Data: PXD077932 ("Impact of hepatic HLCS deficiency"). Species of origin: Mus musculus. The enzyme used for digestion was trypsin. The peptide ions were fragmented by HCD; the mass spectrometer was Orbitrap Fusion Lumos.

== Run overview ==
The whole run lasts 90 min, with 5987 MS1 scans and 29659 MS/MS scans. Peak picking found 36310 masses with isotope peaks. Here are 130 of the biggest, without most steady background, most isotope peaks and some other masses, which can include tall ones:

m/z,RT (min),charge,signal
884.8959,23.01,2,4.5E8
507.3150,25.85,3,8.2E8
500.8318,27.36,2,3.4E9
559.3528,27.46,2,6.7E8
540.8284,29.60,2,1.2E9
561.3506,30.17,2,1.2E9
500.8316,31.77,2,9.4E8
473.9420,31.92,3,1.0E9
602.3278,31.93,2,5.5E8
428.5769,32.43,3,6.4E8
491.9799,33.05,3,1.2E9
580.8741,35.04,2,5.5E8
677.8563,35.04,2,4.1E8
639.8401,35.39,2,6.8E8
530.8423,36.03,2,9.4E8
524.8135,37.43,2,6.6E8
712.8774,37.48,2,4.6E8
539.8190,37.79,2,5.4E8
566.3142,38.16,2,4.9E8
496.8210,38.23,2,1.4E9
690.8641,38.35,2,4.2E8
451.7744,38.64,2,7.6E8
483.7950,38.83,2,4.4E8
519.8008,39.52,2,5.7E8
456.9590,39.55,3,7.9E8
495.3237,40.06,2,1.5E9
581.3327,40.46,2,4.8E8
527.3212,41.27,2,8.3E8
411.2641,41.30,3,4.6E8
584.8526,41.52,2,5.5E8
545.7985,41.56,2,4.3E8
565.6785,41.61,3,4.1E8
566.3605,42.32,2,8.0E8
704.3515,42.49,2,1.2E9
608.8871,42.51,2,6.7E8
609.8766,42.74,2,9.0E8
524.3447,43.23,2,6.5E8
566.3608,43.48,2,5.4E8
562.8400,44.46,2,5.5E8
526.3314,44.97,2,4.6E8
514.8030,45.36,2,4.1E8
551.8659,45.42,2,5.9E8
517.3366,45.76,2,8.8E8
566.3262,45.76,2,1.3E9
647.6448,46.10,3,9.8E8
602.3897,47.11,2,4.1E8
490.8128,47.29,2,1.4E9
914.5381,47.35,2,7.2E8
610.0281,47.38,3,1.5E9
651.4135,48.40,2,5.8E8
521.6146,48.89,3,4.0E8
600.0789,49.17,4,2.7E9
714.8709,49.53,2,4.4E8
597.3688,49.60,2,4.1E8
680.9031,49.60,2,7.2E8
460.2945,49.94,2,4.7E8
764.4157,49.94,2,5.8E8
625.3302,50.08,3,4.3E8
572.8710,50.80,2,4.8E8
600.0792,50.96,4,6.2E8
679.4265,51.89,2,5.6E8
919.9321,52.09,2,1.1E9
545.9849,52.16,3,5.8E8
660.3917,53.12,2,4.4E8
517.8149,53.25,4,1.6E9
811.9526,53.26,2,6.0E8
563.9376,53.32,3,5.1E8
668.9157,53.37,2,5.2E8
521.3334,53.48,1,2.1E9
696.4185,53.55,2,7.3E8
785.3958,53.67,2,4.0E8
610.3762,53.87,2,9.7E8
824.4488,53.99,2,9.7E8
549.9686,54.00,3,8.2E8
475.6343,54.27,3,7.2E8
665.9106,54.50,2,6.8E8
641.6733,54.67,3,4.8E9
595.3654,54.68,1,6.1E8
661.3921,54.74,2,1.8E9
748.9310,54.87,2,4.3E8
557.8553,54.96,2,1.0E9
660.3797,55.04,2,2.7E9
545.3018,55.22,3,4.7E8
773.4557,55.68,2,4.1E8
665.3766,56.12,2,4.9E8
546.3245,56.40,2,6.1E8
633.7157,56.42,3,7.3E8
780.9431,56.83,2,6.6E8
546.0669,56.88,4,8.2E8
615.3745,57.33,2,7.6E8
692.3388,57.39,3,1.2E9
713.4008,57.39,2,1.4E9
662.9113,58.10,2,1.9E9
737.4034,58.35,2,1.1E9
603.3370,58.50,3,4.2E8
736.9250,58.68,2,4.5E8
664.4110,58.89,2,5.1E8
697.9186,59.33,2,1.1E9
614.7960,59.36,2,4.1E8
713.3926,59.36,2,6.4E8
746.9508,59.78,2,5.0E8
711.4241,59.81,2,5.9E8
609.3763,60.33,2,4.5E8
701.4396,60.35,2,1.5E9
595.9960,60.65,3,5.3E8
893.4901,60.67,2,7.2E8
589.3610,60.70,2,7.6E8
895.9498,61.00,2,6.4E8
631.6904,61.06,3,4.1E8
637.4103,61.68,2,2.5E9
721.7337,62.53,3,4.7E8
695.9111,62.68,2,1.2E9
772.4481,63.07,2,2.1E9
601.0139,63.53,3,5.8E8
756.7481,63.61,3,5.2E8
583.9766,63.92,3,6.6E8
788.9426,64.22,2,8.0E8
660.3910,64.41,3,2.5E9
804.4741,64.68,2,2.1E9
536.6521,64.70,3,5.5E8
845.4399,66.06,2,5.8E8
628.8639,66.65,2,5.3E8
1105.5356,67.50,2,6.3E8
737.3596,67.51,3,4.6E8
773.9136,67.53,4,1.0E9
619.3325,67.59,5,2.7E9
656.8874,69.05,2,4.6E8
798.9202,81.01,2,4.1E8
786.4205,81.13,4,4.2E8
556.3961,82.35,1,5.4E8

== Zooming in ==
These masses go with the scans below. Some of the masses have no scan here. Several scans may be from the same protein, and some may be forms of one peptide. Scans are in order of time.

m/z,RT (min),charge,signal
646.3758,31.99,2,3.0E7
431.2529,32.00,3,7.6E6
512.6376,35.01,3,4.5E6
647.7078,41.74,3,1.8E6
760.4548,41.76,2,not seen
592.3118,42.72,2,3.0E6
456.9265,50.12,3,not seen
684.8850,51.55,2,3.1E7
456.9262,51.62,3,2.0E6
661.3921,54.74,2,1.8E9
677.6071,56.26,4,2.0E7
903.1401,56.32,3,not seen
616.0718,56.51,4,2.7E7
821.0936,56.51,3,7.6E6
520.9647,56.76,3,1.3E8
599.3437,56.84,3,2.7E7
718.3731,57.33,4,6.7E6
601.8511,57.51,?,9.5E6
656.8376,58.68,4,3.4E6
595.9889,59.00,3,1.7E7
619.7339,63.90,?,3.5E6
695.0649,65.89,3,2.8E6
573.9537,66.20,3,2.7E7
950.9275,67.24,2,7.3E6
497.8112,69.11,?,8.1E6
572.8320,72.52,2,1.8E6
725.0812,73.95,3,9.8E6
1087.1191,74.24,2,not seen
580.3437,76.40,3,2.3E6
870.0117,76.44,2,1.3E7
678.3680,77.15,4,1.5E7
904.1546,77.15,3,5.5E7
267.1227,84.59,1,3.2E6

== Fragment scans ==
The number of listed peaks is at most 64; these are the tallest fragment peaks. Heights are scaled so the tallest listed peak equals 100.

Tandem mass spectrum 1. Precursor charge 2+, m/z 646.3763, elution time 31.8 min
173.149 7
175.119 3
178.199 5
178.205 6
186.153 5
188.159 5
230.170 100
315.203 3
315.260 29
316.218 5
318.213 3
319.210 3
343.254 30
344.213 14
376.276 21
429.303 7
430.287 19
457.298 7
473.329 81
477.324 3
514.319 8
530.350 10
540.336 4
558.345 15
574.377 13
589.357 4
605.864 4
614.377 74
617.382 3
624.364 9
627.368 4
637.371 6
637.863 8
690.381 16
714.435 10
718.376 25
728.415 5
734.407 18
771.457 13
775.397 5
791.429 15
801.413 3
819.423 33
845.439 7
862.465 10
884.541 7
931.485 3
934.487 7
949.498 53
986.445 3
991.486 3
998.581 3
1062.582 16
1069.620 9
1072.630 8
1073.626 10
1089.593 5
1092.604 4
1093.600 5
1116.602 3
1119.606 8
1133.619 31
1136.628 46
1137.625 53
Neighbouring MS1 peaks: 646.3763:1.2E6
Interpreted peaks:
y1: 376.276
y2: 473.329
y3: 574.377
y4: 734.407
y5: 862.465
y6: 949.498
b1: 343.254
b2: 430.287
b3: 558.345
b4: 718.376
b5: 819.423
y5-NH3: 845.439
y6-H2O: 931.485
b3-H2O: 540.336
b5-H2O: 801.413
a1: 315.260
a3: 530.350
a4: 690.381
a5: 791.429
prec-H2O²⁺: 637.371
prec-NH3²⁺: 637.863
cleaved tag: 230.170
Best candidate: [TMT6plex]-ISQC[Carbamidomethyl]TPK[TMT6plex]
Confidence: 0.99
Protein: Malate dehydrogenase, mitochondrial (Mdh2, P08249)

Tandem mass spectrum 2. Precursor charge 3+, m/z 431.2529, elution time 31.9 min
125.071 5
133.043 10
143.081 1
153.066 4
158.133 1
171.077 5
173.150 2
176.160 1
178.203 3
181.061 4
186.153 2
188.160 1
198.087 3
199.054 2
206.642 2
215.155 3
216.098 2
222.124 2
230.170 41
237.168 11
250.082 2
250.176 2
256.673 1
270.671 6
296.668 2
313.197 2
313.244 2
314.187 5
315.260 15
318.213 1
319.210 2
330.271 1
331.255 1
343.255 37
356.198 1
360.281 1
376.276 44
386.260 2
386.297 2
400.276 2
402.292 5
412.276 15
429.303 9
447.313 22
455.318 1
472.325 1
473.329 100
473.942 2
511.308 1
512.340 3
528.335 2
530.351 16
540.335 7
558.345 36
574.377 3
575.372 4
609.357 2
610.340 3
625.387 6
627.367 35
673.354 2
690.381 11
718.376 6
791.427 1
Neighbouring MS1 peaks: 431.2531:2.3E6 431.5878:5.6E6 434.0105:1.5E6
Same neutral mass as scan 1, in a different charge state and at about the same time. The peaks in common include scan 1's b1, b3, b4, y1, y2 and y3.
Interpreted peaks:
y1: 376.276
y2: 473.329
y2²⁺: 237.168
y3: 574.377
b1: 343.255
b3: 558.345
b4: 718.376
y2-H2O: 455.318
b2-H2O: 412.276
b3-H2O: 540.335
a1: 315.260
a2: 402.292
a3: 530.351
a4: 690.381
int(SQ-H2O): 198.087
int(SQ): 216.098
imm C(cam): 133.043
cleaved tag: 230.170
Best candidate: [TMT6plex]-ISQC[Carbamidomethyl]TPK[TMT6plex]
Confidence: 0.95
Protein: Malate dehydrogenase, mitochondrial (Mdh2, P08249)

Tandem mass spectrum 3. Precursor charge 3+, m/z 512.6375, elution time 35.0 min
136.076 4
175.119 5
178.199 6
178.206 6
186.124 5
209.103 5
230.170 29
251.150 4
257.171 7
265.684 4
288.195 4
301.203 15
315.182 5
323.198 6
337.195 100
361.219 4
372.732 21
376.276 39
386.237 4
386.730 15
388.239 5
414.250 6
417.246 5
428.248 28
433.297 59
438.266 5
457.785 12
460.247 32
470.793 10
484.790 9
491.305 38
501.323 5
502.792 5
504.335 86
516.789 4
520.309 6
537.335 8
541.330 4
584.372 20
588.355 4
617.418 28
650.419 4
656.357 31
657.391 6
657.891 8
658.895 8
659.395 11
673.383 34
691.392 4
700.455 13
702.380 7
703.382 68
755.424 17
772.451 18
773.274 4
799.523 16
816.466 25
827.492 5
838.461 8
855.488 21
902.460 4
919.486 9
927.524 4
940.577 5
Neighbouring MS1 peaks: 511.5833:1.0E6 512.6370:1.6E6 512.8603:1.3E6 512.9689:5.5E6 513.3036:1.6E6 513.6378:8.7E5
Interpreted peaks:
y1: 376.276
y2: 433.297
y3: 504.335
y4: 617.418
b4: 673.383
b4²⁺: 337.195
b5: 772.451
b5²⁺: 386.730
b6: 919.486
b6²⁺: 460.247
b7²⁺: 516.789
y5-CH4SO: 700.455
y6-CH4SO: 799.523
b3-NH3: 541.330
b4-NH3: 656.357
b5-NH3: 755.424
b6-CH4SO: 855.488
b6-NH3: 902.460
prec-CH4SO³⁺: 491.305
cleaved tag: 230.170
Best candidate: [TMT6plex]-RATDVM[Oxidation]IAGK[TMT6plex]
Confidence: 0.99
Protein: Adenosylhomocysteinase (Ahcy, P50247)

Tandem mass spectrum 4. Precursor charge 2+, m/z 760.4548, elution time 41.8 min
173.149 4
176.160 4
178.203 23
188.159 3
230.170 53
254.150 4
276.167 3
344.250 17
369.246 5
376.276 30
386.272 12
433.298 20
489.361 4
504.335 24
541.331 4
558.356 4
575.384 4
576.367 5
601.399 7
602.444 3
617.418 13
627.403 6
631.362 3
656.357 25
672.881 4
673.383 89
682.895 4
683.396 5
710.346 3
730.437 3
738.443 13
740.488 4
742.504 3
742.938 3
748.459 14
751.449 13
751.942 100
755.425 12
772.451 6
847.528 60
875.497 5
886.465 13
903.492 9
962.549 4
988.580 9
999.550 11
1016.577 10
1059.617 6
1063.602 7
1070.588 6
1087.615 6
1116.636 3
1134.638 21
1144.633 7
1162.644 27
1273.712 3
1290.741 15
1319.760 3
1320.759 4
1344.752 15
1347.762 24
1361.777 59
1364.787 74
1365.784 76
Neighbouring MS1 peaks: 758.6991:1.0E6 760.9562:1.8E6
Compared with scan 3, the neutral mass is about 16.00 Da lighter. Shared peaks include scan 3's b4, b5, y1, y2, y3 and y4. Moved by the same mass: that scan's b6 to 903.492.
Interpreted peaks:
y1: 376.276
y2: 433.298
y3: 504.335
y4: 617.418
y5: 748.459
y6: 847.528
y7: 962.549
y8: 1063.602
y9: 1134.638
b1: 386.272
b3: 558.356
b4: 673.383
b5: 772.451
b6: 903.492
b7: 1016.577
b8: 1087.615
b9: 1144.633
y9-H2O: 1116.636
b3-NH3: 541.331
b4-NH3: 656.357
b5-NH3: 755.425
b6-NH3: 886.465
b7-NH3: 999.550
b8-NH3: 1070.588
a6: 875.497
a7: 988.580
a8: 1059.617
prec-H2O²⁺: 751.449
prec-NH3²⁺: 751.942
cleaved tag: 230.170
Best candidate: [TMT6plex]-RATDVMIAGK[TMT6plex]
Confidence: 0.99
Protein: Adenosylhomocysteinase (Ahcy, P50247)

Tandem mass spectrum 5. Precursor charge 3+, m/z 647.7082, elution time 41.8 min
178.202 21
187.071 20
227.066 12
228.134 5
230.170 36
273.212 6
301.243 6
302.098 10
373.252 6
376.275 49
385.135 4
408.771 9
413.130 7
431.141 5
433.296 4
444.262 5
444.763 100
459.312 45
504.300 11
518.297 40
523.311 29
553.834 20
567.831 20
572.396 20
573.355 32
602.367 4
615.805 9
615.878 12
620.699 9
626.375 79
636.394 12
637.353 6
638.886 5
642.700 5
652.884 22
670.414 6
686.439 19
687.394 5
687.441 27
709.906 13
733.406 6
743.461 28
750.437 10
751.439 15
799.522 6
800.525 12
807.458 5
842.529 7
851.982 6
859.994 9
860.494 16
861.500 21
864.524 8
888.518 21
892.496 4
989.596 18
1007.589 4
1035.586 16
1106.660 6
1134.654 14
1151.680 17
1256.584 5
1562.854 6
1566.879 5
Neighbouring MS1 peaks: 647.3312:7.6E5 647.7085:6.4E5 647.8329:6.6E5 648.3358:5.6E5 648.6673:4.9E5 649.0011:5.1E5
Interpreted peaks:
y1: 376.275
y2: 523.311
y3: 637.353
y4: 807.458
b4: 888.518
b4²⁺: 444.763
b5: 1035.586
b5²⁺: 518.297
b6: 1134.654
b6²⁺: 567.831
b7²⁺: 652.884
b8²⁺: 709.906
y2-CH4SO: 459.312
y3-CH4SO: 573.355
y4-CH4SO: 743.461
y5-CH4SO: 842.529
y6-CH4SO: 989.596
a5: 1007.589
a6: 1106.660
prec-CH4SO³⁺: 626.375
int(GED): 302.098
cleaved tag: 230.170
Best candidate: [TMT6plex]-K[TMT6plex]GEDFVK[Acetyl]NM[Oxidation]K[TMT6plex]
Confidence: 0.90
Protein: Malate dehydrogenase, mitochondrial (Mdh2, P08249)

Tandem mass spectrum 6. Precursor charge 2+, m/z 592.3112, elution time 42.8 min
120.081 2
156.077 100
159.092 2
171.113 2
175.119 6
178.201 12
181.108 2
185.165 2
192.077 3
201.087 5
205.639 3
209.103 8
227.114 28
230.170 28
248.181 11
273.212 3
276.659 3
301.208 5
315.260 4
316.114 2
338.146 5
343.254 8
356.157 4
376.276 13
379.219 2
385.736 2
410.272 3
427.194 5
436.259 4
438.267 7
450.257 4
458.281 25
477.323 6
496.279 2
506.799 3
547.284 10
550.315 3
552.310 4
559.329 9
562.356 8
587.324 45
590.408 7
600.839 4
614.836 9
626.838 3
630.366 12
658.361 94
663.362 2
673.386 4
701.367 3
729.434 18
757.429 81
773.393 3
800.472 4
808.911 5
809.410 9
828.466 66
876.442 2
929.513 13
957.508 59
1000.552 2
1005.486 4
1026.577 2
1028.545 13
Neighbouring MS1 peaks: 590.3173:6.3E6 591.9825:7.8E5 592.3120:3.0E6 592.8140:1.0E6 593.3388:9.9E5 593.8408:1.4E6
Interpreted peaks:
y1: 156.077
y2: 227.114
y3: 356.157
y4: 427.194
b1: 343.254
b2: 458.281
b3: 587.324
b4: 658.361
b5: 757.429
b6: 828.466
b7: 957.508
b8: 1028.545
y2-H2O: 209.103
y3-H2O: 338.146
a1: 315.260
a3: 559.329
a4: 630.366
a5: 729.434
a6: 800.472
a7: 929.513
a8: 1000.552
int(AV): 171.113
int(EA): 201.087
int(DEA): 316.114
cleaved tag: 230.170
Best candidate: [TMT6plex]-LDEAVAEAH
Confidence: 0.99
Protein: Adenosylhomocysteinase (Ahcy, P50247)

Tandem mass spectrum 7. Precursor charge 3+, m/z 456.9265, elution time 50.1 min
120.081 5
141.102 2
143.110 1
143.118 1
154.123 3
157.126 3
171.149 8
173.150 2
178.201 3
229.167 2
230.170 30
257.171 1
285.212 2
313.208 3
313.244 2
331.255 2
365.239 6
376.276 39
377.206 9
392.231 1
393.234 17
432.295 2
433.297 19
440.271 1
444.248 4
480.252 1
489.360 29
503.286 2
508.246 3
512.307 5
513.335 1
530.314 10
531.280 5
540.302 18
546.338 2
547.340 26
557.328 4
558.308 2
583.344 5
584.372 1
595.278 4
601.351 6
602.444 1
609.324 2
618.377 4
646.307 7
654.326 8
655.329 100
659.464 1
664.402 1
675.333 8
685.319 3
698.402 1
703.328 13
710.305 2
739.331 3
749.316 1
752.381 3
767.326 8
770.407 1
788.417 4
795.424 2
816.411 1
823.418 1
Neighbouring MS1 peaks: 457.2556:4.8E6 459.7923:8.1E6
Interpreted peaks:
y1: 376.276
y2: 489.360
y3: 602.444
y4: 659.464
b1: 377.206
b2: 508.246
b3: 595.278
b4: 710.305
b5: 767.326
b2-CH4SO: 444.248
b3-CH4SO: 531.280
b4-CH4SO: 646.307
b5-CH4SO: 703.328
b5-H2O: 749.316
b6-CH4SO: 816.411
a2: 480.252
a5: 739.331
cleaved tag: 230.170
Best candidate: [TMT6plex]-M[Oxidation]MSN[Deamidated]GILK[TMT6plex]
Confidence: 0.98
Protein: Adenosylhomocysteinase (Ahcy, P50247)

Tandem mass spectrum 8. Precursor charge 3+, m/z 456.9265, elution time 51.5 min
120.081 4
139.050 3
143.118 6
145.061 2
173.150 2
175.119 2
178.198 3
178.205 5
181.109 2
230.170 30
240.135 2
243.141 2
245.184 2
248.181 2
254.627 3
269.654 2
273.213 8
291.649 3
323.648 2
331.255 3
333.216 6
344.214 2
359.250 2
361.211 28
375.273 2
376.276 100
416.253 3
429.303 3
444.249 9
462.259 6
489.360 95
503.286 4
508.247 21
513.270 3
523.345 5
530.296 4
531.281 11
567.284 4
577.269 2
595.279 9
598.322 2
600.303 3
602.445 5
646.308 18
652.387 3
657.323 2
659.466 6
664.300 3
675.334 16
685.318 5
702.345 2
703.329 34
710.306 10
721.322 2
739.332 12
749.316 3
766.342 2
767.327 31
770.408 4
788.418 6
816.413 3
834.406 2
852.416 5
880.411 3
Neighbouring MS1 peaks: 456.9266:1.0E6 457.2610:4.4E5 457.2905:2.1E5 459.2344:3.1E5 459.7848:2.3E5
The same precursor as scan 7. A modification may sit on another residue here, which would move the fragments between the two sites. Recurring here: scan 7's b2, b3, b4, b5, y1, y2, y3 and y4.
Interpreted peaks:
y1: 376.276
y2: 489.360
y2²⁺: 245.184
y3: 602.445
y4: 659.466
b1: 361.211
b2: 508.247
b3: 595.279
b4: 710.306
b5: 767.327
b6: 880.411
y1-NH3: 359.250
b2-CH4SO: 444.249
b3-CH4SO: 531.281
b3-H2O: 577.269
b4-CH4SO: 646.308
b5-CH4SO: 703.329
b5-H2O: 749.316
b6-CH4SO: 816.413
a1: 333.216
a3: 567.284
a5: 739.332
a6: 852.416
cleaved tag: 230.170
Best candidate: [TMT6plex]-MM[Oxidation]SN[Deamidated]GILK[TMT6plex]
Confidence: 0.98
Protein: Adenosylhomocysteinase (Ahcy, P50247)

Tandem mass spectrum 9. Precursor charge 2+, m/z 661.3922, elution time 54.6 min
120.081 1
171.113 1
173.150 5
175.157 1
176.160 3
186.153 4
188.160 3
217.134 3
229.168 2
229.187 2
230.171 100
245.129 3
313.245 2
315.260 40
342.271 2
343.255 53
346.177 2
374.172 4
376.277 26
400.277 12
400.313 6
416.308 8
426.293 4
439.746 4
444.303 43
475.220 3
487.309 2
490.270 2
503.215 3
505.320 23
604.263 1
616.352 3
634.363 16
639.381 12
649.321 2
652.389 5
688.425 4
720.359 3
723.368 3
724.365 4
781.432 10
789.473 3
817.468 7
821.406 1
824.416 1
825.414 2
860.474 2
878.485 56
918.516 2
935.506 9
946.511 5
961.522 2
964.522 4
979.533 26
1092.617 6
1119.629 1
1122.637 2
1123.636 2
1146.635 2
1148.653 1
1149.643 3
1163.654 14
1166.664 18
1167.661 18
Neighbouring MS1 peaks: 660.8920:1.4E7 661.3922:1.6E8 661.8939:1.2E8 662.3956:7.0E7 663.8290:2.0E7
Interpreted peaks:
y1: 376.277
y2: 505.320
y3: 634.363
y4: 781.432
y5: 878.485
y5²⁺: 439.746
y6: 979.533
y6²⁺: 490.270
b1: 343.255
b2: 444.303
b4: 688.425
b5: 817.468
b6: 946.511
y2-H2O: 487.309
y3-H2O: 616.352
y5-H2O: 860.474
y6-H2O: 961.522
b2-H2O: 426.293
a1: 315.260
a2: 416.308
a5: 789.473
a6: 918.516
prec-H2O²⁺: 652.389
int(PF-CO): 217.134
int(PF): 245.129
int(TPF): 346.177
int(PFE): 374.172
int(TPFE): 475.220
int(PFEE): 503.215
imm F: 120.081
cleaved tag: 230.171
Best candidate: [TMT6plex]-ITPFEEK[TMT6plex]
Confidence: 0.99
Protein: Malate dehydrogenase, mitochondrial (Mdh2, P08249)

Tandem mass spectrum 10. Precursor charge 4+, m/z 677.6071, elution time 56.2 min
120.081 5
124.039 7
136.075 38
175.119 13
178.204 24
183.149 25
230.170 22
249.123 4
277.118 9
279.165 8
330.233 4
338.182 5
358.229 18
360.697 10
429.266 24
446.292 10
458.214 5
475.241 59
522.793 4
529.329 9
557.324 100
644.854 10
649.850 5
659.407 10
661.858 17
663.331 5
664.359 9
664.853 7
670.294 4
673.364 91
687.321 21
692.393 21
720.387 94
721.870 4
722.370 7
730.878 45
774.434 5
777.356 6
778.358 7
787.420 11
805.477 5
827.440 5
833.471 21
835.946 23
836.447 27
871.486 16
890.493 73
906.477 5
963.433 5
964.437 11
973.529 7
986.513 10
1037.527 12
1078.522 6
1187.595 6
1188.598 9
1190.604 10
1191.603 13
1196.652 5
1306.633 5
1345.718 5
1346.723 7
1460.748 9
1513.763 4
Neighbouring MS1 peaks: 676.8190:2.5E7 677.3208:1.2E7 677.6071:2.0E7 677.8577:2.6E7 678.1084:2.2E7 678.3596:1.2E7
Interpreted peaks:
y1: 175.119
y2: 338.182
y3: 475.241
y5: 687.321
y6²⁺: 522.793
y8²⁺: 644.854
y9: 1345.718
y9²⁺: 673.364
y10: 1460.748
y10²⁺: 730.878
y11²⁺: 787.420
y12²⁺: 835.946
b1: 358.229
b2: 429.266
b3: 557.324
b4: 720.387
b5: 833.471
b6: 890.493
b7: 1037.527
y3-NH3: 458.214
y5-NH3: 670.294
y9-H2O²⁺: 664.359
y9-NH3²⁺: 664.853
y10-H2O²⁺: 721.870
y10-NH3²⁺: 722.370
y12-NH3²⁺: 827.440
b7-CH4SO: 973.529
a1: 330.233
a3: 529.329
a4: 692.393
a5: 805.477
int(GPFK[TMT6plex]): 659.407
imm F: 120.081
imm Y: 136.075
cleaved tag: 230.170
y12²⁺ 13C: 836.447
y9 13C: 1346.723
Best candidate: [TMT6plex]-QAQYLGM[Oxidation]PIN[Deamidated]GPFK[TMT6plex]PDHYR
Confidence: 0.99
Protein: Adenosylhomocysteinase (Ahcy, P50247)

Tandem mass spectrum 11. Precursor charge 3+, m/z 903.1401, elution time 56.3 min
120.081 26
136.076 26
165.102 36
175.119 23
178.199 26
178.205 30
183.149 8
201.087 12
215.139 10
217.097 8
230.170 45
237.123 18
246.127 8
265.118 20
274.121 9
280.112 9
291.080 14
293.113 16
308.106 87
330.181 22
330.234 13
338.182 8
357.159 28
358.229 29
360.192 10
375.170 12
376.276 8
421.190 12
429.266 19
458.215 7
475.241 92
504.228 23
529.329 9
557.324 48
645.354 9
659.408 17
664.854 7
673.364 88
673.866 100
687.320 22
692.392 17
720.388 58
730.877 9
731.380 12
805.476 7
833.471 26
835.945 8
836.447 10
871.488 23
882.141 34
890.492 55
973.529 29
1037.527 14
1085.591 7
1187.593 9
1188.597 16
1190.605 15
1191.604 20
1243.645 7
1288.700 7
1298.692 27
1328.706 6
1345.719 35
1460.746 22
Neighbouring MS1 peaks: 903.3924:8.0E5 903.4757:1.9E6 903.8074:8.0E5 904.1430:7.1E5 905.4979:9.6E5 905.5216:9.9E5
Same neutral mass as scan 10, at another charge and at about the same time. Shared peaks include that scan's y2, y3, y5, y9, y9²⁺, y10, y10²⁺ and y12²⁺.
Interpreted peaks:
y1: 175.119
y2: 338.182
y3: 475.241
y5: 687.320
y8: 1288.700
y9: 1345.719
y9²⁺: 673.364
y10: 1460.746
y10²⁺: 730.877
y12²⁺: 835.945
b1: 358.229
b2: 429.266
b3: 557.324
b4: 720.388
b5: 833.471
b6: 890.492
b7: 1037.527
y3-NH3: 458.215
y9-NH3: 1328.706
y9-NH3²⁺: 664.854
b7-CH4SO: 973.529
b10-CH4SO: 1298.692
a1: 330.234
a3: 529.329
a4: 692.392
a5: 805.476
int(GPFK[TMT6plex]): 659.408
imm F: 120.081
imm Y: 136.076
cleaved tag: 230.170
y9²⁺ 13C: 673.866
y10²⁺ 13C: 731.380
y12²⁺ 13C: 836.447
Best candidate: [TMT6plex]-QAQYLGM[Oxidation]PIN[Deamidated]GPFK[TMT6plex]PDHYR
Confidence: 0.99
Protein: Adenosylhomocysteinase (Ahcy, P50247)

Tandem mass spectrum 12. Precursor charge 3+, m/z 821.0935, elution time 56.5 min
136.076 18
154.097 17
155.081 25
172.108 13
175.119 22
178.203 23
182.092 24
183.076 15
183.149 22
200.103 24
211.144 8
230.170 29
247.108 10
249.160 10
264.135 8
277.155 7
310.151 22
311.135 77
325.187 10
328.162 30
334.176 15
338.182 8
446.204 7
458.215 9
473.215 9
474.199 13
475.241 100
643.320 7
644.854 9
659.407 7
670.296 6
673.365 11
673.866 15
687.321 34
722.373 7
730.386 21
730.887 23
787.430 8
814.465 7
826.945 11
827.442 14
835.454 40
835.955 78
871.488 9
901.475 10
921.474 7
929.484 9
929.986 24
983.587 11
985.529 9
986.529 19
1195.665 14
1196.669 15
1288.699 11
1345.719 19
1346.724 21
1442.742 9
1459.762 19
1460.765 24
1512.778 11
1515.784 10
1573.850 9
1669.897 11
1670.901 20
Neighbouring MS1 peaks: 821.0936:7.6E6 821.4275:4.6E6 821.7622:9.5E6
Relative to scan 11, this peptide measures about 246.14 Da lighter. Shared peaks include that scan's y1, y2, y3, y5, y8, y9 and y9²⁺.
Interpreted peaks:
y1: 175.119
y2: 338.182
y3: 475.241
y5: 687.321
y8: 1288.699
y8²⁺: 644.854
y9: 1345.719
y9²⁺: 673.365
y10: 1459.762
y10²⁺: 730.386
y12: 1669.897
y12²⁺: 835.454
y14²⁺: 929.484
b2: 200.103
b3: 328.162
y3-NH3: 458.215
y5-NH3: 670.296
y10-NH3: 1442.742
y12-NH3²⁺: 826.945
b2-H2O: 182.092
b2-NH3: 183.076
b3-H2O: 310.151
b3-NH3: 311.135
b4-H2O: 473.215
b4-NH3: 474.199
b6-H2O: 643.320
a2: 172.108
int(GP): 155.081
int(PI-CO): 183.149
int(PI): 211.144
int(YL-CO): 249.160
int(YL): 277.155
int(PIN): 325.187
int(YLG): 334.176
int(GPFK[TMT6plex]): 659.407
int(PFK[TMT6plex]PD): 814.465
imm Y: 136.076
cleaved tag: 230.170
y9²⁺ 13C: 673.866
y10²⁺ 13C: 730.887
y12-NH3²⁺ 13C: 827.442
y12²⁺ 13C: 835.955
y9 13C: 1346.724
y10 13C: 1460.765
y12 13C: 1670.901
Best candidate: QAQYLGMPINGPFK[TMT6plex]PDHYR
Confidence: 0.99
Protein: Adenosylhomocysteinase (Ahcy, P50247)

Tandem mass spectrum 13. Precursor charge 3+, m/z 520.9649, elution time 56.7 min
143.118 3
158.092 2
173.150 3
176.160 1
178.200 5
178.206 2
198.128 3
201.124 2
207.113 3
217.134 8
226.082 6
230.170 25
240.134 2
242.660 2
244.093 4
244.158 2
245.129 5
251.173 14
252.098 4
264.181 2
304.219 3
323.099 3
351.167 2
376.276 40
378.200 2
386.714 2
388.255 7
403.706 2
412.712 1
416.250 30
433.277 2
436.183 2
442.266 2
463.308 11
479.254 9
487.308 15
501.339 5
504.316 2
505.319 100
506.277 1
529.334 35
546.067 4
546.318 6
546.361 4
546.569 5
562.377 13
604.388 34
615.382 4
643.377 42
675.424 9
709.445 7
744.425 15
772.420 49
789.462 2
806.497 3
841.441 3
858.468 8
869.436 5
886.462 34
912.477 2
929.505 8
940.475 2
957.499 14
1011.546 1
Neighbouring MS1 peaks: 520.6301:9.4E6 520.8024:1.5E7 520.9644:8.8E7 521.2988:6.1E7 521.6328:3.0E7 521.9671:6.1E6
Interpreted peaks:
y1: 376.276
y2: 505.319
y3: 604.388
y4: 675.424
y5: 789.462
b1: 416.250
b2: 529.334
b3: 643.377
b4: 772.420
b5: 886.462
b6: 957.499
y2-H2O: 487.308
y2-H2O²⁺: 244.158
b5-NH3: 869.436
b6-NH3: 940.475
a1: 388.255
a2: 501.339
a3: 615.382
a4: 744.425
a5: 858.468
a6: 929.505
int(NE-H2O): 226.082
int(NE): 244.093
cleaved tag: 230.170
Best candidate: [TMT6plex]-WLNENAVEK[TMT6plex]
Confidence: 0.99
Protein: Adenosylhomocysteinase (Ahcy, P50247)

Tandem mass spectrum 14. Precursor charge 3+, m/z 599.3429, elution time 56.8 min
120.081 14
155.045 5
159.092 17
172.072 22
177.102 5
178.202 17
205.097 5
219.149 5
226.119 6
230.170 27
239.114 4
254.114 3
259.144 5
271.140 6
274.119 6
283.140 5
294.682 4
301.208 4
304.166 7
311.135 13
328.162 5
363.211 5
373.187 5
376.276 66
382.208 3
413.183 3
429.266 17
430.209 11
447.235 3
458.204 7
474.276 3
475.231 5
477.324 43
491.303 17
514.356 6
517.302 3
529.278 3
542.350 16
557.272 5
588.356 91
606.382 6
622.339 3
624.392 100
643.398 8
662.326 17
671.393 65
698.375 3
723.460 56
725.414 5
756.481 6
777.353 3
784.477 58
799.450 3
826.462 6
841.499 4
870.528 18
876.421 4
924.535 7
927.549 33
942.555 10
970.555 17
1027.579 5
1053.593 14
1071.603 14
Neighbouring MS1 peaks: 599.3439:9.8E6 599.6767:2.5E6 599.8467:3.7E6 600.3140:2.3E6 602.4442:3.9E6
Interpreted peaks:
y1: 376.276
y2: 491.303
y3: 588.356
y3²⁺: 294.682
y4: 725.414
y4²⁺: 363.211
y5: 826.462
b1: 301.208
b2: 429.266
b3: 542.350
b4: 671.393
b5: 784.477
b6: 970.555
b7: 1071.603
y2-NH3: 474.276
b7-H2O: 1053.593
a3: 514.356
a4: 643.398
a5: 756.481
a6: 942.555
int(TH): 239.114
imm W: 159.092
cleaved tag: 230.170
Best candidate: [TMT6plex]-AQIELWTHPDK[TMT6plex]
Confidence: 0.99
Protein: Adenosylhomocysteinase (Ahcy, P50247)

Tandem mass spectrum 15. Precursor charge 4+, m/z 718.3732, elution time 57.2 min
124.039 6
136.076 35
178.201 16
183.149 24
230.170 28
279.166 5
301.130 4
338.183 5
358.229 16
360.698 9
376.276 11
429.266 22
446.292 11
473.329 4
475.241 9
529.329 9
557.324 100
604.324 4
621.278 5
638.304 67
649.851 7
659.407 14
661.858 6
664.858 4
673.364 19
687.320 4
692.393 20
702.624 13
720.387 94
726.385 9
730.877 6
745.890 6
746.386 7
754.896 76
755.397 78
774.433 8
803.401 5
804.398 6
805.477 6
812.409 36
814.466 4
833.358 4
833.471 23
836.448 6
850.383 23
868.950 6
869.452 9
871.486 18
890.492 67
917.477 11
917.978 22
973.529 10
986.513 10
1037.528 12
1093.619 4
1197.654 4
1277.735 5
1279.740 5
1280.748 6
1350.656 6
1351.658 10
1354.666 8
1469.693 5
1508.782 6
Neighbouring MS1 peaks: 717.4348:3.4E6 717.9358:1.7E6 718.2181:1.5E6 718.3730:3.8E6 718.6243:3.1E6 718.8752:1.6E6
Against scan 10, this peptide measures about 163.06 Da heavier. Shared peaks include scan 10's b1, b2, b3, b4, b5, b6 and b7. Moved by the same mass, divided by the ion's charge: that scan's y1 to 338.183 (y2 here), y3 to 638.304 (y4 here), y5 to 850.383 (y6 here), y6²⁺ to 604.324 (y7²⁺ here), y8²⁺ to 726.385 (y9²⁺ here).
Interpreted peaks:
y2: 338.183
y4: 638.304
y6: 850.383
y7²⁺: 604.324
y9²⁺: 726.385
y10: 1508.782
y10²⁺: 754.896
y11²⁺: 812.409
y12²⁺: 868.950
y13²⁺: 917.477
b1: 358.229
b2: 429.266
b3: 557.324
b4: 720.387
b5: 833.471
b6: 890.492
b7: 1037.528
y4-NH3: 621.278
y6-NH3: 833.358
y10-H2O²⁺: 745.890
y10-NH3²⁺: 746.386
y11-H2O²⁺: 803.401
b7-CH4SO: 973.529
a3: 529.329
a4: 692.393
a5: 805.477
int(HY): 301.130
int(GPFK[TMT6plex]): 659.407
int(PFK[TMT6plex]PD): 814.466
imm Y: 136.076
cleaved tag: 230.170
y10²⁺ 13C: 755.397
y12²⁺ 13C: 869.452
y13²⁺ 13C: 917.978
Best candidate: [TMT6plex]-QAQYLGM[Oxidation]PIN[Deamidated]GPFK[TMT6plex]PDHYRY
Confidence: 0.99
Protein: Adenosylhomocysteinase (Ahcy, P50247)

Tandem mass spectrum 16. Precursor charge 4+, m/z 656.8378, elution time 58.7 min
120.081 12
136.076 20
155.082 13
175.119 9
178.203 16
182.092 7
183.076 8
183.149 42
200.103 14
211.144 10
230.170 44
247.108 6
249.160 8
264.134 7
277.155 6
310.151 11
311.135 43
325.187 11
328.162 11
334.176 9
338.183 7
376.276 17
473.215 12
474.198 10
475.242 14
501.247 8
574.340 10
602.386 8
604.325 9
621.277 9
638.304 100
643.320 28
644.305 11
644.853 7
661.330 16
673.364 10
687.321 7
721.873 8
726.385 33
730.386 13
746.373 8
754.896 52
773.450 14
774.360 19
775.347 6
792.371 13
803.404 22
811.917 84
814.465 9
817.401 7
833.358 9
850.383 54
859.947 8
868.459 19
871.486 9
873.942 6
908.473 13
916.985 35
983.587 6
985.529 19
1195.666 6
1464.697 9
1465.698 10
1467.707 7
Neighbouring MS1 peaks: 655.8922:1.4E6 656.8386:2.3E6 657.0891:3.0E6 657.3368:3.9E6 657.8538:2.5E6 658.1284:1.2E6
Against scan 12, this peptide measures about 163.06 Da heavier. The peaks in common include that scan's b2 and b3. Shifted by that mass, divided by the ion's charge: that scan's y1 to 338.183 (y2 here), y2 to 501.247 (y3 here), y3 to 638.304 (y4 here), y5 to 850.383 (y6 here), y8²⁺ to 726.385 (y9²⁺ here).
Interpreted peaks:
y2: 338.183
y3: 501.247
y4: 638.304
y6: 850.383
y7²⁺: 604.325
y9²⁺: 726.385
y10²⁺: 754.896
y11²⁺: 811.917
y12²⁺: 868.459
y13²⁺: 916.985
b2: 200.103
b3: 328.162
b6: 661.330
b7: 792.371
y4-NH3: 621.277
y6-NH3: 833.358
y11-NH3²⁺: 803.404
y12-NH3²⁺: 859.947
y13-NH3²⁺: 908.473
b2-H2O: 182.092
b2-NH3: 183.076
b3-H2O: 310.151
b3-NH3: 311.135
b4-H2O: 473.215
b4-NH3: 474.198
b6-H2O: 643.320
b6-NH3: 644.305
b7-H2O: 774.360
b7-NH3: 775.347
int(GP): 155.082
int(PI-CO): 183.149
int(PI): 211.144
int(YL-CO): 249.160
int(YL): 277.155
int(PIN): 325.187
int(YLG): 334.176
int(PFK[TMT6plex]): 602.386
int(PFK[TMT6plex]PD): 814.465
imm F: 120.081
imm Y: 136.076
cleaved tag: 230.170
Best candidate: QAQYLGMPINGPFK[TMT6plex]PDHYRY
Confidence: 0.99
Protein: Adenosylhomocysteinase (Ahcy, P50247)

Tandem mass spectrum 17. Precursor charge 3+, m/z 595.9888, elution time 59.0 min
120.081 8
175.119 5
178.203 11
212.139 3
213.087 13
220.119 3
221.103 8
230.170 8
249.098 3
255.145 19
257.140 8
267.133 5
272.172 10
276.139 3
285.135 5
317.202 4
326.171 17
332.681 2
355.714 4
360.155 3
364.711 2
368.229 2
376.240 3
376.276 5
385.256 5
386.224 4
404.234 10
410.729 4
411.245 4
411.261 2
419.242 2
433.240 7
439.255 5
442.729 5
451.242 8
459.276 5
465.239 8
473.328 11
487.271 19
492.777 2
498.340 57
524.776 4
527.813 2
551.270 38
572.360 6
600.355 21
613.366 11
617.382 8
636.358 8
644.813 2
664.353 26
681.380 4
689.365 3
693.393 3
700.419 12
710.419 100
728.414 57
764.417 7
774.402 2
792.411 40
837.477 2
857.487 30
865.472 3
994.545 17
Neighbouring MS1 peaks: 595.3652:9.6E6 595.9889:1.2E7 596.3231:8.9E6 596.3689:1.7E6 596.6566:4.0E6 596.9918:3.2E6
Interpreted peaks:
y1: 175.119
y2: 272.172
y3: 385.256
y4: 498.340
y5: 613.366
y6: 710.419
y6²⁺: 355.714
y7: 857.487
y8: 994.545
b1: 317.202
b2: 404.234
b3: 551.270
b4: 664.353
b5: 792.411
b6²⁺: 465.239
b9²⁺: 644.813
y2-NH3: 255.145
y3-NH3: 368.229
y6-NH3: 693.393
b2-H2O: 386.224
b3-CH4SO: 487.271
b4-CH4SO: 600.355
b5-CH4SO: 728.414
b5-H2O: 774.402
b6-CH4SO: 865.472
a2: 376.240
a4: 636.358
a5: 764.417
int(PD): 213.087
int(HF-CO): 257.140
int(HF): 285.135
int(PDI): 326.171
int(FPD): 360.155
int(PDIL): 439.255
imm F: 120.081
cleaved tag: 230.170
Best candidate: [TMT6plex]-SSM[Oxidation]LQHFPDILPR
Confidence: 0.99
Protein: Alpha-tocopherol transfer protein (Ttpa, Q8BWP5)

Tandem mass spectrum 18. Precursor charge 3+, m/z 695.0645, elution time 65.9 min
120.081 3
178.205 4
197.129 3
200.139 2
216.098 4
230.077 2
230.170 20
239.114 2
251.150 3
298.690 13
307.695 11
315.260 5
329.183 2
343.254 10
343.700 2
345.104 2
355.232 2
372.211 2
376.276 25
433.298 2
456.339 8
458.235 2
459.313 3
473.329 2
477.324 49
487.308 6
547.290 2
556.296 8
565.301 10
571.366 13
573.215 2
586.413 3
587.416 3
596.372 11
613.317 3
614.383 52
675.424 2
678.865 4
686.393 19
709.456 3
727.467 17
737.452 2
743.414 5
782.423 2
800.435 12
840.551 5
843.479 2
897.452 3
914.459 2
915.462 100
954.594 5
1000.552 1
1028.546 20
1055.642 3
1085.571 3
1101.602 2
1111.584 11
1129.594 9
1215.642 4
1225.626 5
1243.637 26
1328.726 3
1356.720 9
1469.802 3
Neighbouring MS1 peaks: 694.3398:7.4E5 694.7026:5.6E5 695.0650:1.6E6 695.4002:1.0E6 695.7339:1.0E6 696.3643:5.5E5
Interpreted peaks:
y1: 376.276
y2: 477.324
y3: 614.383
y3²⁺: 307.695
y4: 727.467
y5: 840.551
y6: 954.594
y7: 1055.642
b1: 343.254
b2: 456.339
b3: 571.366
b4: 686.393
b5: 743.414
b6: 800.435
b7: 915.462
b8: 1028.546
b9: 1129.594
b10: 1243.637
b11: 1356.720
b12: 1469.802
y2-H2O: 459.313
y3-H2O: 596.372
y3-H2O²⁺: 298.690
y4-H2O: 709.456
y4-H2O²⁺: 355.232
b6-H2O: 782.423
b7-H2O: 897.452
b9-H2O: 1111.584
b10-H2O: 1225.626
a1: 315.260
a8: 1000.552
a9: 1101.602
a10: 1215.642
a11: 1328.726
int(TN): 216.098
int(DGG): 230.077
int(HT): 239.114
int(IH): 251.150
int(LTN): 329.183
int(DDGG): 345.104
cleaved tag: 230.170
Best candidate: [TMT6plex]-ILDDGGDLTNLIHTK[TMT6plex]
Confidence: 0.99
Protein: Adenosylhomocysteinase (Ahcy, P50247)

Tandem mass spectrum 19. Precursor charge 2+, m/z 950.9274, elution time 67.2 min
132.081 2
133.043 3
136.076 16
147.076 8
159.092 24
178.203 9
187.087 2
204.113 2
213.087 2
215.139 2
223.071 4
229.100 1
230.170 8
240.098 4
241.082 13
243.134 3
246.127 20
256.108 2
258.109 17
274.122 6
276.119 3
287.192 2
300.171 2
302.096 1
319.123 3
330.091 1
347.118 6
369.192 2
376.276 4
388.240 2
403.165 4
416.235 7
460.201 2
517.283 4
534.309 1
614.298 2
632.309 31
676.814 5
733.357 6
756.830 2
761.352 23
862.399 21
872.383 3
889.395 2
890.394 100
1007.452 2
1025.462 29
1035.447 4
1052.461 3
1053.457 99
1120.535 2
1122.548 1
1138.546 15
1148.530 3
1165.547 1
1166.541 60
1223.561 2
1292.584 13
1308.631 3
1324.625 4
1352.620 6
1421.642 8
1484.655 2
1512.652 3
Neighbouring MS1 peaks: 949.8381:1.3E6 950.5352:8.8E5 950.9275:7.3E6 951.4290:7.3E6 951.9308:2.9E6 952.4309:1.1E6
Interpreted peaks:
y1: 147.076
y2: 276.119
b1: 287.192
b2: 416.235
b3: 517.283
b4: 632.309
b5: 761.352
b6: 890.394
b7: 1053.457
b8: 1166.541
b9: 1352.620
b10: 1512.652
y2-H2O: 258.109
b4-H2O: 614.298
b6-H2O: 872.383
b7-H2O: 1035.447
b8-H2O: 1148.530
a2: 388.240
a5: 733.357
a6: 862.399
a7: 1025.462
a8: 1138.546
a9: 1324.625
a10: 1484.655
int(IE-CO): 215.139
int(IE): 243.134
int(C[Carbamidomethyl]I-CO): 246.127
int(C[Carbamidomethyl]I): 274.122
int(LW): 300.171
int(WC[Carbamidomethyl]-CO): 319.123
int(WC[Carbamidomethyl]): 347.118
int(C[Carbamidomethyl]IE): 403.165
int(LWC[Carbamidomethyl]): 460.201
imm C(cam): 133.043
imm Y: 136.076
imm W: 159.092
cleaved tag: 230.170
Best candidate: [TMT6plex]-GETDEEYLWC[Carbamidomethyl]IEQ
Confidence: 0.99
Protein: Adenosylhomocysteinase (Ahcy, P50247)

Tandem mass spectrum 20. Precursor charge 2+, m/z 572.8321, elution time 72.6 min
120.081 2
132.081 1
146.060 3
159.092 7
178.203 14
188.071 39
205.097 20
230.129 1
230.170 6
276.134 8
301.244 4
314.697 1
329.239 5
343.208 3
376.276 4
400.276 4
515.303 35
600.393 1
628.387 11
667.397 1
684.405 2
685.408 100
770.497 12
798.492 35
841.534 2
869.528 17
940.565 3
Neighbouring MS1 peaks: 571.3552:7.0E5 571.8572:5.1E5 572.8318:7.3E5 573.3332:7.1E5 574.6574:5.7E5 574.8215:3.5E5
Interpreted peaks:
y1: 205.097
y2: 276.134
b1: 329.239
b2: 400.276
b3: 515.303
b4: 628.387
b5: 685.408
b6: 798.492
b7: 869.528
b8: 940.565
b5-H2O: 667.397
a1: 301.244
a4: 600.393
a6: 770.497
a7: 841.534
imm W: 159.092
cleaved tag: 230.170
Best candidate: [TMT6plex]-VADIGLAAW
Confidence: 0.99
Protein: Adenosylhomocysteinase (Ahcy, P50247)

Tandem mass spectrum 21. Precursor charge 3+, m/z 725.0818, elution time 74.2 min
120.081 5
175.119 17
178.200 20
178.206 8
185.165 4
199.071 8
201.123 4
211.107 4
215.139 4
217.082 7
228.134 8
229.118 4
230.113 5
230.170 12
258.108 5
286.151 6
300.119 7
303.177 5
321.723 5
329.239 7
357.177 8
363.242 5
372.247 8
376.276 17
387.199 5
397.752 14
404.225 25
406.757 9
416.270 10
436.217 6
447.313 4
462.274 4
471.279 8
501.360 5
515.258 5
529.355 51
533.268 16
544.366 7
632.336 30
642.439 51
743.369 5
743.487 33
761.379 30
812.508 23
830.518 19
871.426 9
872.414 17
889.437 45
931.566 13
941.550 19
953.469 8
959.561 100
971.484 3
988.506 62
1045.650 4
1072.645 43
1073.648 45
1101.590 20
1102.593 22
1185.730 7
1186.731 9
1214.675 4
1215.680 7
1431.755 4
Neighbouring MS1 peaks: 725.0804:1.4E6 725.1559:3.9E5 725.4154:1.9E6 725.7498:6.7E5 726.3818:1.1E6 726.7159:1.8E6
Interpreted peaks:
y1: 175.119
y2: 303.177
y3: 404.225
y4: 533.268
y5: 632.336
y6: 761.379
y7: 889.437
y8: 988.506
y9: 1101.590
y10: 1214.675
b1: 329.239
b2: 416.270
b3: 529.355
b4: 642.439
b5: 743.487
b6: 830.518
b7: 959.561
b8: 1072.645
b9: 1185.730
y2-NH3: 286.151
y3-NH3: 387.199
y4-H2O: 515.258
y6-H2O: 743.369
y7-H2O: 871.426
y7-NH3: 872.414
y7-H2O²⁺: 436.217
y8-NH3: 971.484
b6-H2O: 812.508
b7-H2O: 941.550
a3: 501.360
a7: 931.566
int(SE-H2O): 199.071
int(SL): 201.123
int(EV-H2O): 211.107
int(IT): 215.139
int(SE): 217.082
int(VQ): 228.134
int(EV): 229.118
int(TQ): 230.113
int(QE): 258.108
int(VQE): 357.177
cleaved tag: 230.170
b8 13C: 1073.648
y9 13C: 1102.593
b9 13C: 1186.731
Best candidate: [TMT6plex]-VSLITSELIVQEVETQR
Confidence: 0.99
Protein: Alpha-tocopherol transfer protein (Ttpa, Q8BWP5)

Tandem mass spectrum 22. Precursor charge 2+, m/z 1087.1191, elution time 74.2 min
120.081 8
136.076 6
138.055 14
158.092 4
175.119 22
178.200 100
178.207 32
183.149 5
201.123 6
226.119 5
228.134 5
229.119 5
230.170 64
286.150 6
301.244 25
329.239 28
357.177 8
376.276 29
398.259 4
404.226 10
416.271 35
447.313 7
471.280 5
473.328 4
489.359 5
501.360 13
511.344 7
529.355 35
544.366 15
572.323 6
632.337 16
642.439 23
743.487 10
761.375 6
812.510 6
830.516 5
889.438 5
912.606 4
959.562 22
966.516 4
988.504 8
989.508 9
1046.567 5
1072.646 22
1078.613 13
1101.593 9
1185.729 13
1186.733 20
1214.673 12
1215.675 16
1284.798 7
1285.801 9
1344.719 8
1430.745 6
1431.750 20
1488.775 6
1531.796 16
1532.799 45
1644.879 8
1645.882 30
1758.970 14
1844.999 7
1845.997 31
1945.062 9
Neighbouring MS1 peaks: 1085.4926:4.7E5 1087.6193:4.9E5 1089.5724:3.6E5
Same neutral mass as scan 21, in a different charge state and at about the same time. The peaks in common include scan 21's y1, y3, y5, y6, y7, y8, y9 and y10.
Interpreted peaks:
y1: 175.119
y3: 404.226
y5: 632.337
y6: 761.375
y7: 889.438
y8: 988.504
y9: 1101.593
y10: 1214.673
y12: 1430.745
y13: 1531.796
y14: 1644.879
y16: 1844.999
b1: 329.239
b2: 416.271
b3: 529.355
b4: 642.439
b5: 743.487
b6: 830.516
b7: 959.562
b8: 1072.646
b9: 1185.729
b10: 1284.798
y1-NH3: 158.092
y2-NH3: 286.150
b2-H2O: 398.259
b3-H2O: 511.344
b6-H2O: 812.510
a1: 301.244
a3: 501.360
prec-NH3²⁺: 1078.613
int(SL): 201.123
int(VQ): 228.134
int(EV): 229.119
int(VQE): 357.177
cleaved tag: 230.170
y8 13C: 989.508
y10 13C: 1215.675
b10 13C: 1285.801
Best candidate: [TMT6plex]-VSLITSELIVQEVETQR
Confidence: 0.99
Protein: Alpha-tocopherol transfer protein (Ttpa, Q8BWP5)

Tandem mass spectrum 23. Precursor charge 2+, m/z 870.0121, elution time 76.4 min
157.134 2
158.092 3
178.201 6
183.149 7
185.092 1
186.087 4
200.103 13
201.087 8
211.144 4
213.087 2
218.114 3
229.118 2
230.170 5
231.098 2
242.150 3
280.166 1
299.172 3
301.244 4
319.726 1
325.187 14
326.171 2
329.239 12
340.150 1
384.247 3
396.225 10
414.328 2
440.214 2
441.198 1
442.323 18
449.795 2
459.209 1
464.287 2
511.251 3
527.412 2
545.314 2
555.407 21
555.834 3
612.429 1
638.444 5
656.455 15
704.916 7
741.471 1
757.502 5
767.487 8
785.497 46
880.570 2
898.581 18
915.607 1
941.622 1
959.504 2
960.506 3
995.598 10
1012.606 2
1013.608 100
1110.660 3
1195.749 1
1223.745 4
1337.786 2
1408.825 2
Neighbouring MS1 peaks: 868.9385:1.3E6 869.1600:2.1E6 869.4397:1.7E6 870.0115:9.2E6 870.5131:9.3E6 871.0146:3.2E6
Interpreted peaks:
y2: 218.114
b1: 329.239
b2: 442.323
b3: 555.407
b4: 656.455
b5: 785.497
b6: 898.581
b7: 1013.608
b8: 1110.660
b9: 1223.745
b10: 1337.786
b11: 1408.825
y2-H2O: 200.103
y2-NH3: 201.087
b4-H2O: 638.444
b5-H2O: 767.487
b6-H2O: 880.570
b7-H2O: 995.598
a1: 301.244
a2: 414.328
a3: 527.412
a5: 757.502
a9: 1195.749
int(NA-CO): 158.092
int(PI-CO): 183.149
int(DP-CO): 185.092
int(NA): 186.087
int(PI): 211.144
int(DP): 213.087
int(ID): 229.118
int(TE): 231.098
int(LQ): 242.150
int(INA): 299.172
int(PIN): 325.187
int(IDP): 326.171
int(PINA): 396.225
int(DPIN): 440.214
int(TEID): 459.209
cleaved tag: 230.170
Best candidate: [TMT6plex]-VIITEIDPINALQA
Confidence: 0.99
Protein: Adenosylhomocysteinase (Ahcy, P50247)

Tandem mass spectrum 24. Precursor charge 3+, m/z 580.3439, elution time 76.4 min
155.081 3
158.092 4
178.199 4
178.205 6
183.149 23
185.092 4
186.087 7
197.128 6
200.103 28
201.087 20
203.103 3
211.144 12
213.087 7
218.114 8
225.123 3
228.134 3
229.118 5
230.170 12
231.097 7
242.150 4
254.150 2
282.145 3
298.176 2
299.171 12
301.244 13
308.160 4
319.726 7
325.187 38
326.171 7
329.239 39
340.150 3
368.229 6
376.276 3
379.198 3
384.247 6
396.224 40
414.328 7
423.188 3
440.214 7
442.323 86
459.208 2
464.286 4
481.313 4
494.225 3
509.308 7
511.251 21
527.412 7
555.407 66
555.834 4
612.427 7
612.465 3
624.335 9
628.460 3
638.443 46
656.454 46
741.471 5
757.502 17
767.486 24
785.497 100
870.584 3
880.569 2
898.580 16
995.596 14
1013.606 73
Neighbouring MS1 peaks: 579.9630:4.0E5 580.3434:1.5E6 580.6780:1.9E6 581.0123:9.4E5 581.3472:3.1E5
The same neutral mass as scan 23, at another charge and at about the same time. Shared peaks include that scan's b1, b2, b3, b4, b5, b6, b7 and y2.
Interpreted peaks:
y2: 218.114
b1: 329.239
b2: 442.323
b3: 555.407
b4: 656.454
b5: 785.497
b6: 898.580
b7: 1013.606
y2-H2O: 200.103
y2-NH3: 201.087
b4-H2O: 638.443
b5-H2O: 767.486
b6-H2O: 880.569
b7-H2O: 995.596
a1: 301.244
a2: 414.328
a3: 527.412
a4: 628.460
a5: 757.502
a6: 870.584
int(NA-CO): 158.092
int(PI-CO): 183.149
int(DP-CO): 185.092
int(NA): 186.087
int(TE-CO): 203.103
int(PI): 211.144
int(DP): 213.087
int(IN): 228.134
int(ID): 229.118
int(TE): 231.097
int(LQ): 242.150
int(INA): 299.171
int(PIN): 325.187
int(IDP): 326.171
int(PINA): 396.224
int(DPIN): 440.214
int(TEID): 459.208
int(PINAL): 509.308
cleaved tag: 230.170
Best candidate: [TMT6plex]-VIITEIDPINALQA
Confidence: 0.99
Protein: Adenosylhomocysteinase (Ahcy, P50247)

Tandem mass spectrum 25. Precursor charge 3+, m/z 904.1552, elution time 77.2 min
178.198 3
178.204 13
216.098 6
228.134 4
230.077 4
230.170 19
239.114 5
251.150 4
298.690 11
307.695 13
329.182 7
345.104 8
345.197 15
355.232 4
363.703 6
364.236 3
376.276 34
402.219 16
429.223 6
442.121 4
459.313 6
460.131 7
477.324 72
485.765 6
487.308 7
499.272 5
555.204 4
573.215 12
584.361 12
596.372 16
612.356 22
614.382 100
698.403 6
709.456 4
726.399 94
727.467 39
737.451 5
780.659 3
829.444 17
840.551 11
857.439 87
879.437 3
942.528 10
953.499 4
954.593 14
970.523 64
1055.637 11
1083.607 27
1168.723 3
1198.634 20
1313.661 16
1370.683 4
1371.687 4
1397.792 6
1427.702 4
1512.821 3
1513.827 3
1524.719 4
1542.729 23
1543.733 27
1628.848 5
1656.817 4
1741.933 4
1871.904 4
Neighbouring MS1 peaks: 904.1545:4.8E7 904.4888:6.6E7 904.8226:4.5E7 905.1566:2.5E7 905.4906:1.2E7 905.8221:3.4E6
Compared with scan 18, this peptide measures about 627.27 Da heavier. The peaks in common include scan 18's y1, y2, y3, y3²⁺, y4, y5, y6 and y7. Shifted by that mass: that scan's b1 to 970.523 (b7 here), b2 to 1083.607 (b8 here), b3 to 1198.634 (b9 here), b4 to 1313.661 (b10 here), b5 to 1370.683 (b11 here).
Interpreted peaks:
y1: 376.276
y2: 477.324
y3: 614.382
y3²⁺: 307.695
y4: 727.467
y4²⁺: 364.236
y5: 840.551
y6: 954.593
y7: 1055.637
y8: 1168.723
y11: 1397.792
y12: 1512.821
b1: 345.197
b2: 402.219
b3: 499.272
b4: 612.356
b5: 726.399
b6: 857.439
b7: 970.523
b8: 1083.607
b9: 1198.634
b10: 1313.661
b11: 1370.683
b12: 1427.702
b13: 1542.729
y2-H2O: 459.313
y3-H2O: 596.372
y3-H2O²⁺: 298.690
y4-H2O: 709.456
y4-H2O²⁺: 355.232
b7-NH3: 953.499
b13-H2O: 1524.719
a4: 584.361
a5: 698.403
a6: 829.444
a7: 942.528
int(TN): 216.098
int(LN): 228.134
int(DGG): 230.077
int(HT): 239.114
int(IH): 251.150
int(LTN): 329.182
int(DDGG): 345.104
cleaved tag: 230.170
b11 13C: 1371.687
y12 13C: 1513.827
b13 13C: 1543.733
Best candidate: [TMT6plex]-DGPLNMILDDGGDLTNLIHTK[TMT6plex]
Confidence: 0.99
Protein: Adenosylhomocysteinase (Ahcy, P50247)

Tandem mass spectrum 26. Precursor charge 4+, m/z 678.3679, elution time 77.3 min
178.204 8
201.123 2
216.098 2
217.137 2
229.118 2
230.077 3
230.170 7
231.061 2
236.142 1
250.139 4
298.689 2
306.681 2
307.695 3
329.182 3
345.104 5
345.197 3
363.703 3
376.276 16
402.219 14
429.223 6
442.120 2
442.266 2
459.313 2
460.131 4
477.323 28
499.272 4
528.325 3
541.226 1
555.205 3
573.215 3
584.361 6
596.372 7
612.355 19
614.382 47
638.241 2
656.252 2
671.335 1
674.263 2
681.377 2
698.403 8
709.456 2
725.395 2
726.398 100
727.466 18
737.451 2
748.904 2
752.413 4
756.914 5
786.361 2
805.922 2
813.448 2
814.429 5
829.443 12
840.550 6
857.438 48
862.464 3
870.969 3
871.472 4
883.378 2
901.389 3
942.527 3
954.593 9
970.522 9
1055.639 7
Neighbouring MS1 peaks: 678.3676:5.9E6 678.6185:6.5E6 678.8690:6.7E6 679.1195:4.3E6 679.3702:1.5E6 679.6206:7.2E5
The same neutral mass as scan 25, in a different charge state and at about the same time. Recurring here: that scan's y1, y2, y3, y3²⁺, y4, y5, y6 and y7.
Interpreted peaks:
y1: 376.276
y2: 477.323
y3: 614.382
y3²⁺: 307.695
y4: 727.466
y5: 840.550
y6: 954.593
y7: 1055.639
y7²⁺: 528.325
y12²⁺: 756.914
y13²⁺: 814.429
y14²⁺: 870.969
b1: 345.197
b2: 402.219
b3: 499.272
b4: 612.355
b5: 726.398
b6: 857.438
b7: 970.522
y2-H2O: 459.313
y3-H2O: 596.372
y3-H2O²⁺: 298.689
y4-H2O: 709.456
y13-NH3²⁺: 805.922
y14-NH3²⁺: 862.464
a4: 584.361
a5: 698.403
a6: 829.443
a7: 942.527
int(LD-CO): 201.123
int(TN): 216.098
int(LD): 229.118
int(DGG): 230.077
int(DD): 231.061
int(LTN): 329.182
int(DDGG): 345.104
int(LTNL): 442.266
cleaved tag: 230.170
y14²⁺ 13C: 871.472
Best candidate: [TMT6plex]-DGPLNMILDDGGDLTNLIHTK[TMT6plex]
Confidence: 0.99
Protein: Adenosylhomocysteinase (Ahcy, P50247)

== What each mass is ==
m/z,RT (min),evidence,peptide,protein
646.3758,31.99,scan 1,[TMT6plex]-ISQC[Carbamidomethyl]TPK[TMT6plex],Mdh2
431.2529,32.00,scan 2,[TMT6plex]-ISQC[Carbamidomethyl]TPK[TMT6plex],Mdh2
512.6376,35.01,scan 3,[TMT6plex]-RATDVM[Oxidation]IAGK[TMT6plex],Ahcy
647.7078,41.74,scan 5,[TMT6plex]-K[TMT6plex]GEDFVK[Acetyl]NM[Oxidation]K[TMT6plex],Mdh2
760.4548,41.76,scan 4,[TMT6plex]-RATDVMIAGK[TMT6plex],Ahcy
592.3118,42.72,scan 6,[TMT6plex]-LDEAVAEAH,Ahcy
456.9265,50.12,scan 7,[TMT6plex]-M[Oxidation]MSN[Deamidated]GILK[TMT6plex],Ahcy
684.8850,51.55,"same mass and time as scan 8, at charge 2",[TMT6plex]-MM[Oxidation]SN[Deamidated]GILK[TMT6plex],Ahcy
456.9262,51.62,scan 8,[TMT6plex]-MM[Oxidation]SN[Deamidated]GILK[TMT6plex],Ahcy
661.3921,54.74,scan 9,[TMT6plex]-ITPFEEK[TMT6plex],Mdh2
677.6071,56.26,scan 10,[TMT6plex]-QAQYLGM[Oxidation]PIN[Deamidated]GPFK[TMT6plex]PDHYR,Ahcy
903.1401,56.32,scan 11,[TMT6plex]-QAQYLGM[Oxidation]PIN[Deamidated]GPFK[TMT6plex]PDHYR,Ahcy
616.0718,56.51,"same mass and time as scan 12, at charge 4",QAQYLGMPINGPFK[TMT6plex]PDHYR,Ahcy
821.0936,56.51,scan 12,QAQYLGMPINGPFK[TMT6plex]PDHYR,Ahcy
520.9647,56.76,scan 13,[TMT6plex]-WLNENAVEK[TMT6plex],Ahcy
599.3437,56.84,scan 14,[TMT6plex]-AQIELWTHPDK[TMT6plex],Ahcy
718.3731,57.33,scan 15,[TMT6plex]-QAQYLGM[Oxidation]PIN[Deamidated]GPFK[TMT6plex]PDHYRY,Ahcy
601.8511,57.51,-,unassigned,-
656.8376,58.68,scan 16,QAQYLGMPINGPFK[TMT6plex]PDHYRY,Ahcy
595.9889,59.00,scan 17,[TMT6plex]-SSM[Oxidation]LQHFPDILPR,Ttpa
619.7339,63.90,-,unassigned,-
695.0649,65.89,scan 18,[TMT6plex]-ILDDGGDLTNLIHTK[TMT6plex],Ahcy
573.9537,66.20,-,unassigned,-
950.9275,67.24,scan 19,[TMT6plex]-GETDEEYLWC[Carbamidomethyl]IEQ,Ahcy
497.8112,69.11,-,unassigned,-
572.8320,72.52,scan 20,[TMT6plex]-VADIGLAAW,Ahcy
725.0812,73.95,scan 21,[TMT6plex]-VSLITSELIVQEVETQR,Ttpa
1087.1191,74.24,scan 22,[TMT6plex]-VSLITSELIVQEVETQR,Ttpa
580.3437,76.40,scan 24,[TMT6plex]-VIITEIDPINALQA,Ahcy
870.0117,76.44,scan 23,[TMT6plex]-VIITEIDPINALQA,Ahcy
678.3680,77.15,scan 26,[TMT6plex]-DGPLNMILDDGGDLTNLIHTK[TMT6plex],Ahcy
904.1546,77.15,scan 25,[TMT6plex]-DGPLNMILDDGGDLTNLIHTK[TMT6plex],Ahcy
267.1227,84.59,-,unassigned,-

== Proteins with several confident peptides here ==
- Scans 1, 2, 5 and 9: 3 peptides of Malate dehydrogenase, mitochondrial (Mdh2, P08249). These scans cover residues 209-215, 308-314 and 329-338 of its 338 residues.
- Scans 3, 4, 6, 7, 8, 10, 11, 12, 13, 14, 15, 16, 18, 19, 20, 23, 24, 25 and 26: 12 peptides of Adenosylhomocysteinase (Ahcy, P50247). These scans cover residues 9-17, 104-116, 122-142, 167-174, 205-214, 239-252, 310-318, 368-378, 390-398 and 413-432 of its 432 residues.
- Scans 17, 21 and 22: 2 peptides of Alpha-tocopherol transfer protein (Ttpa, Q8BWP5). These scans cover residues 135-151 and 231-243 of its 278 residues.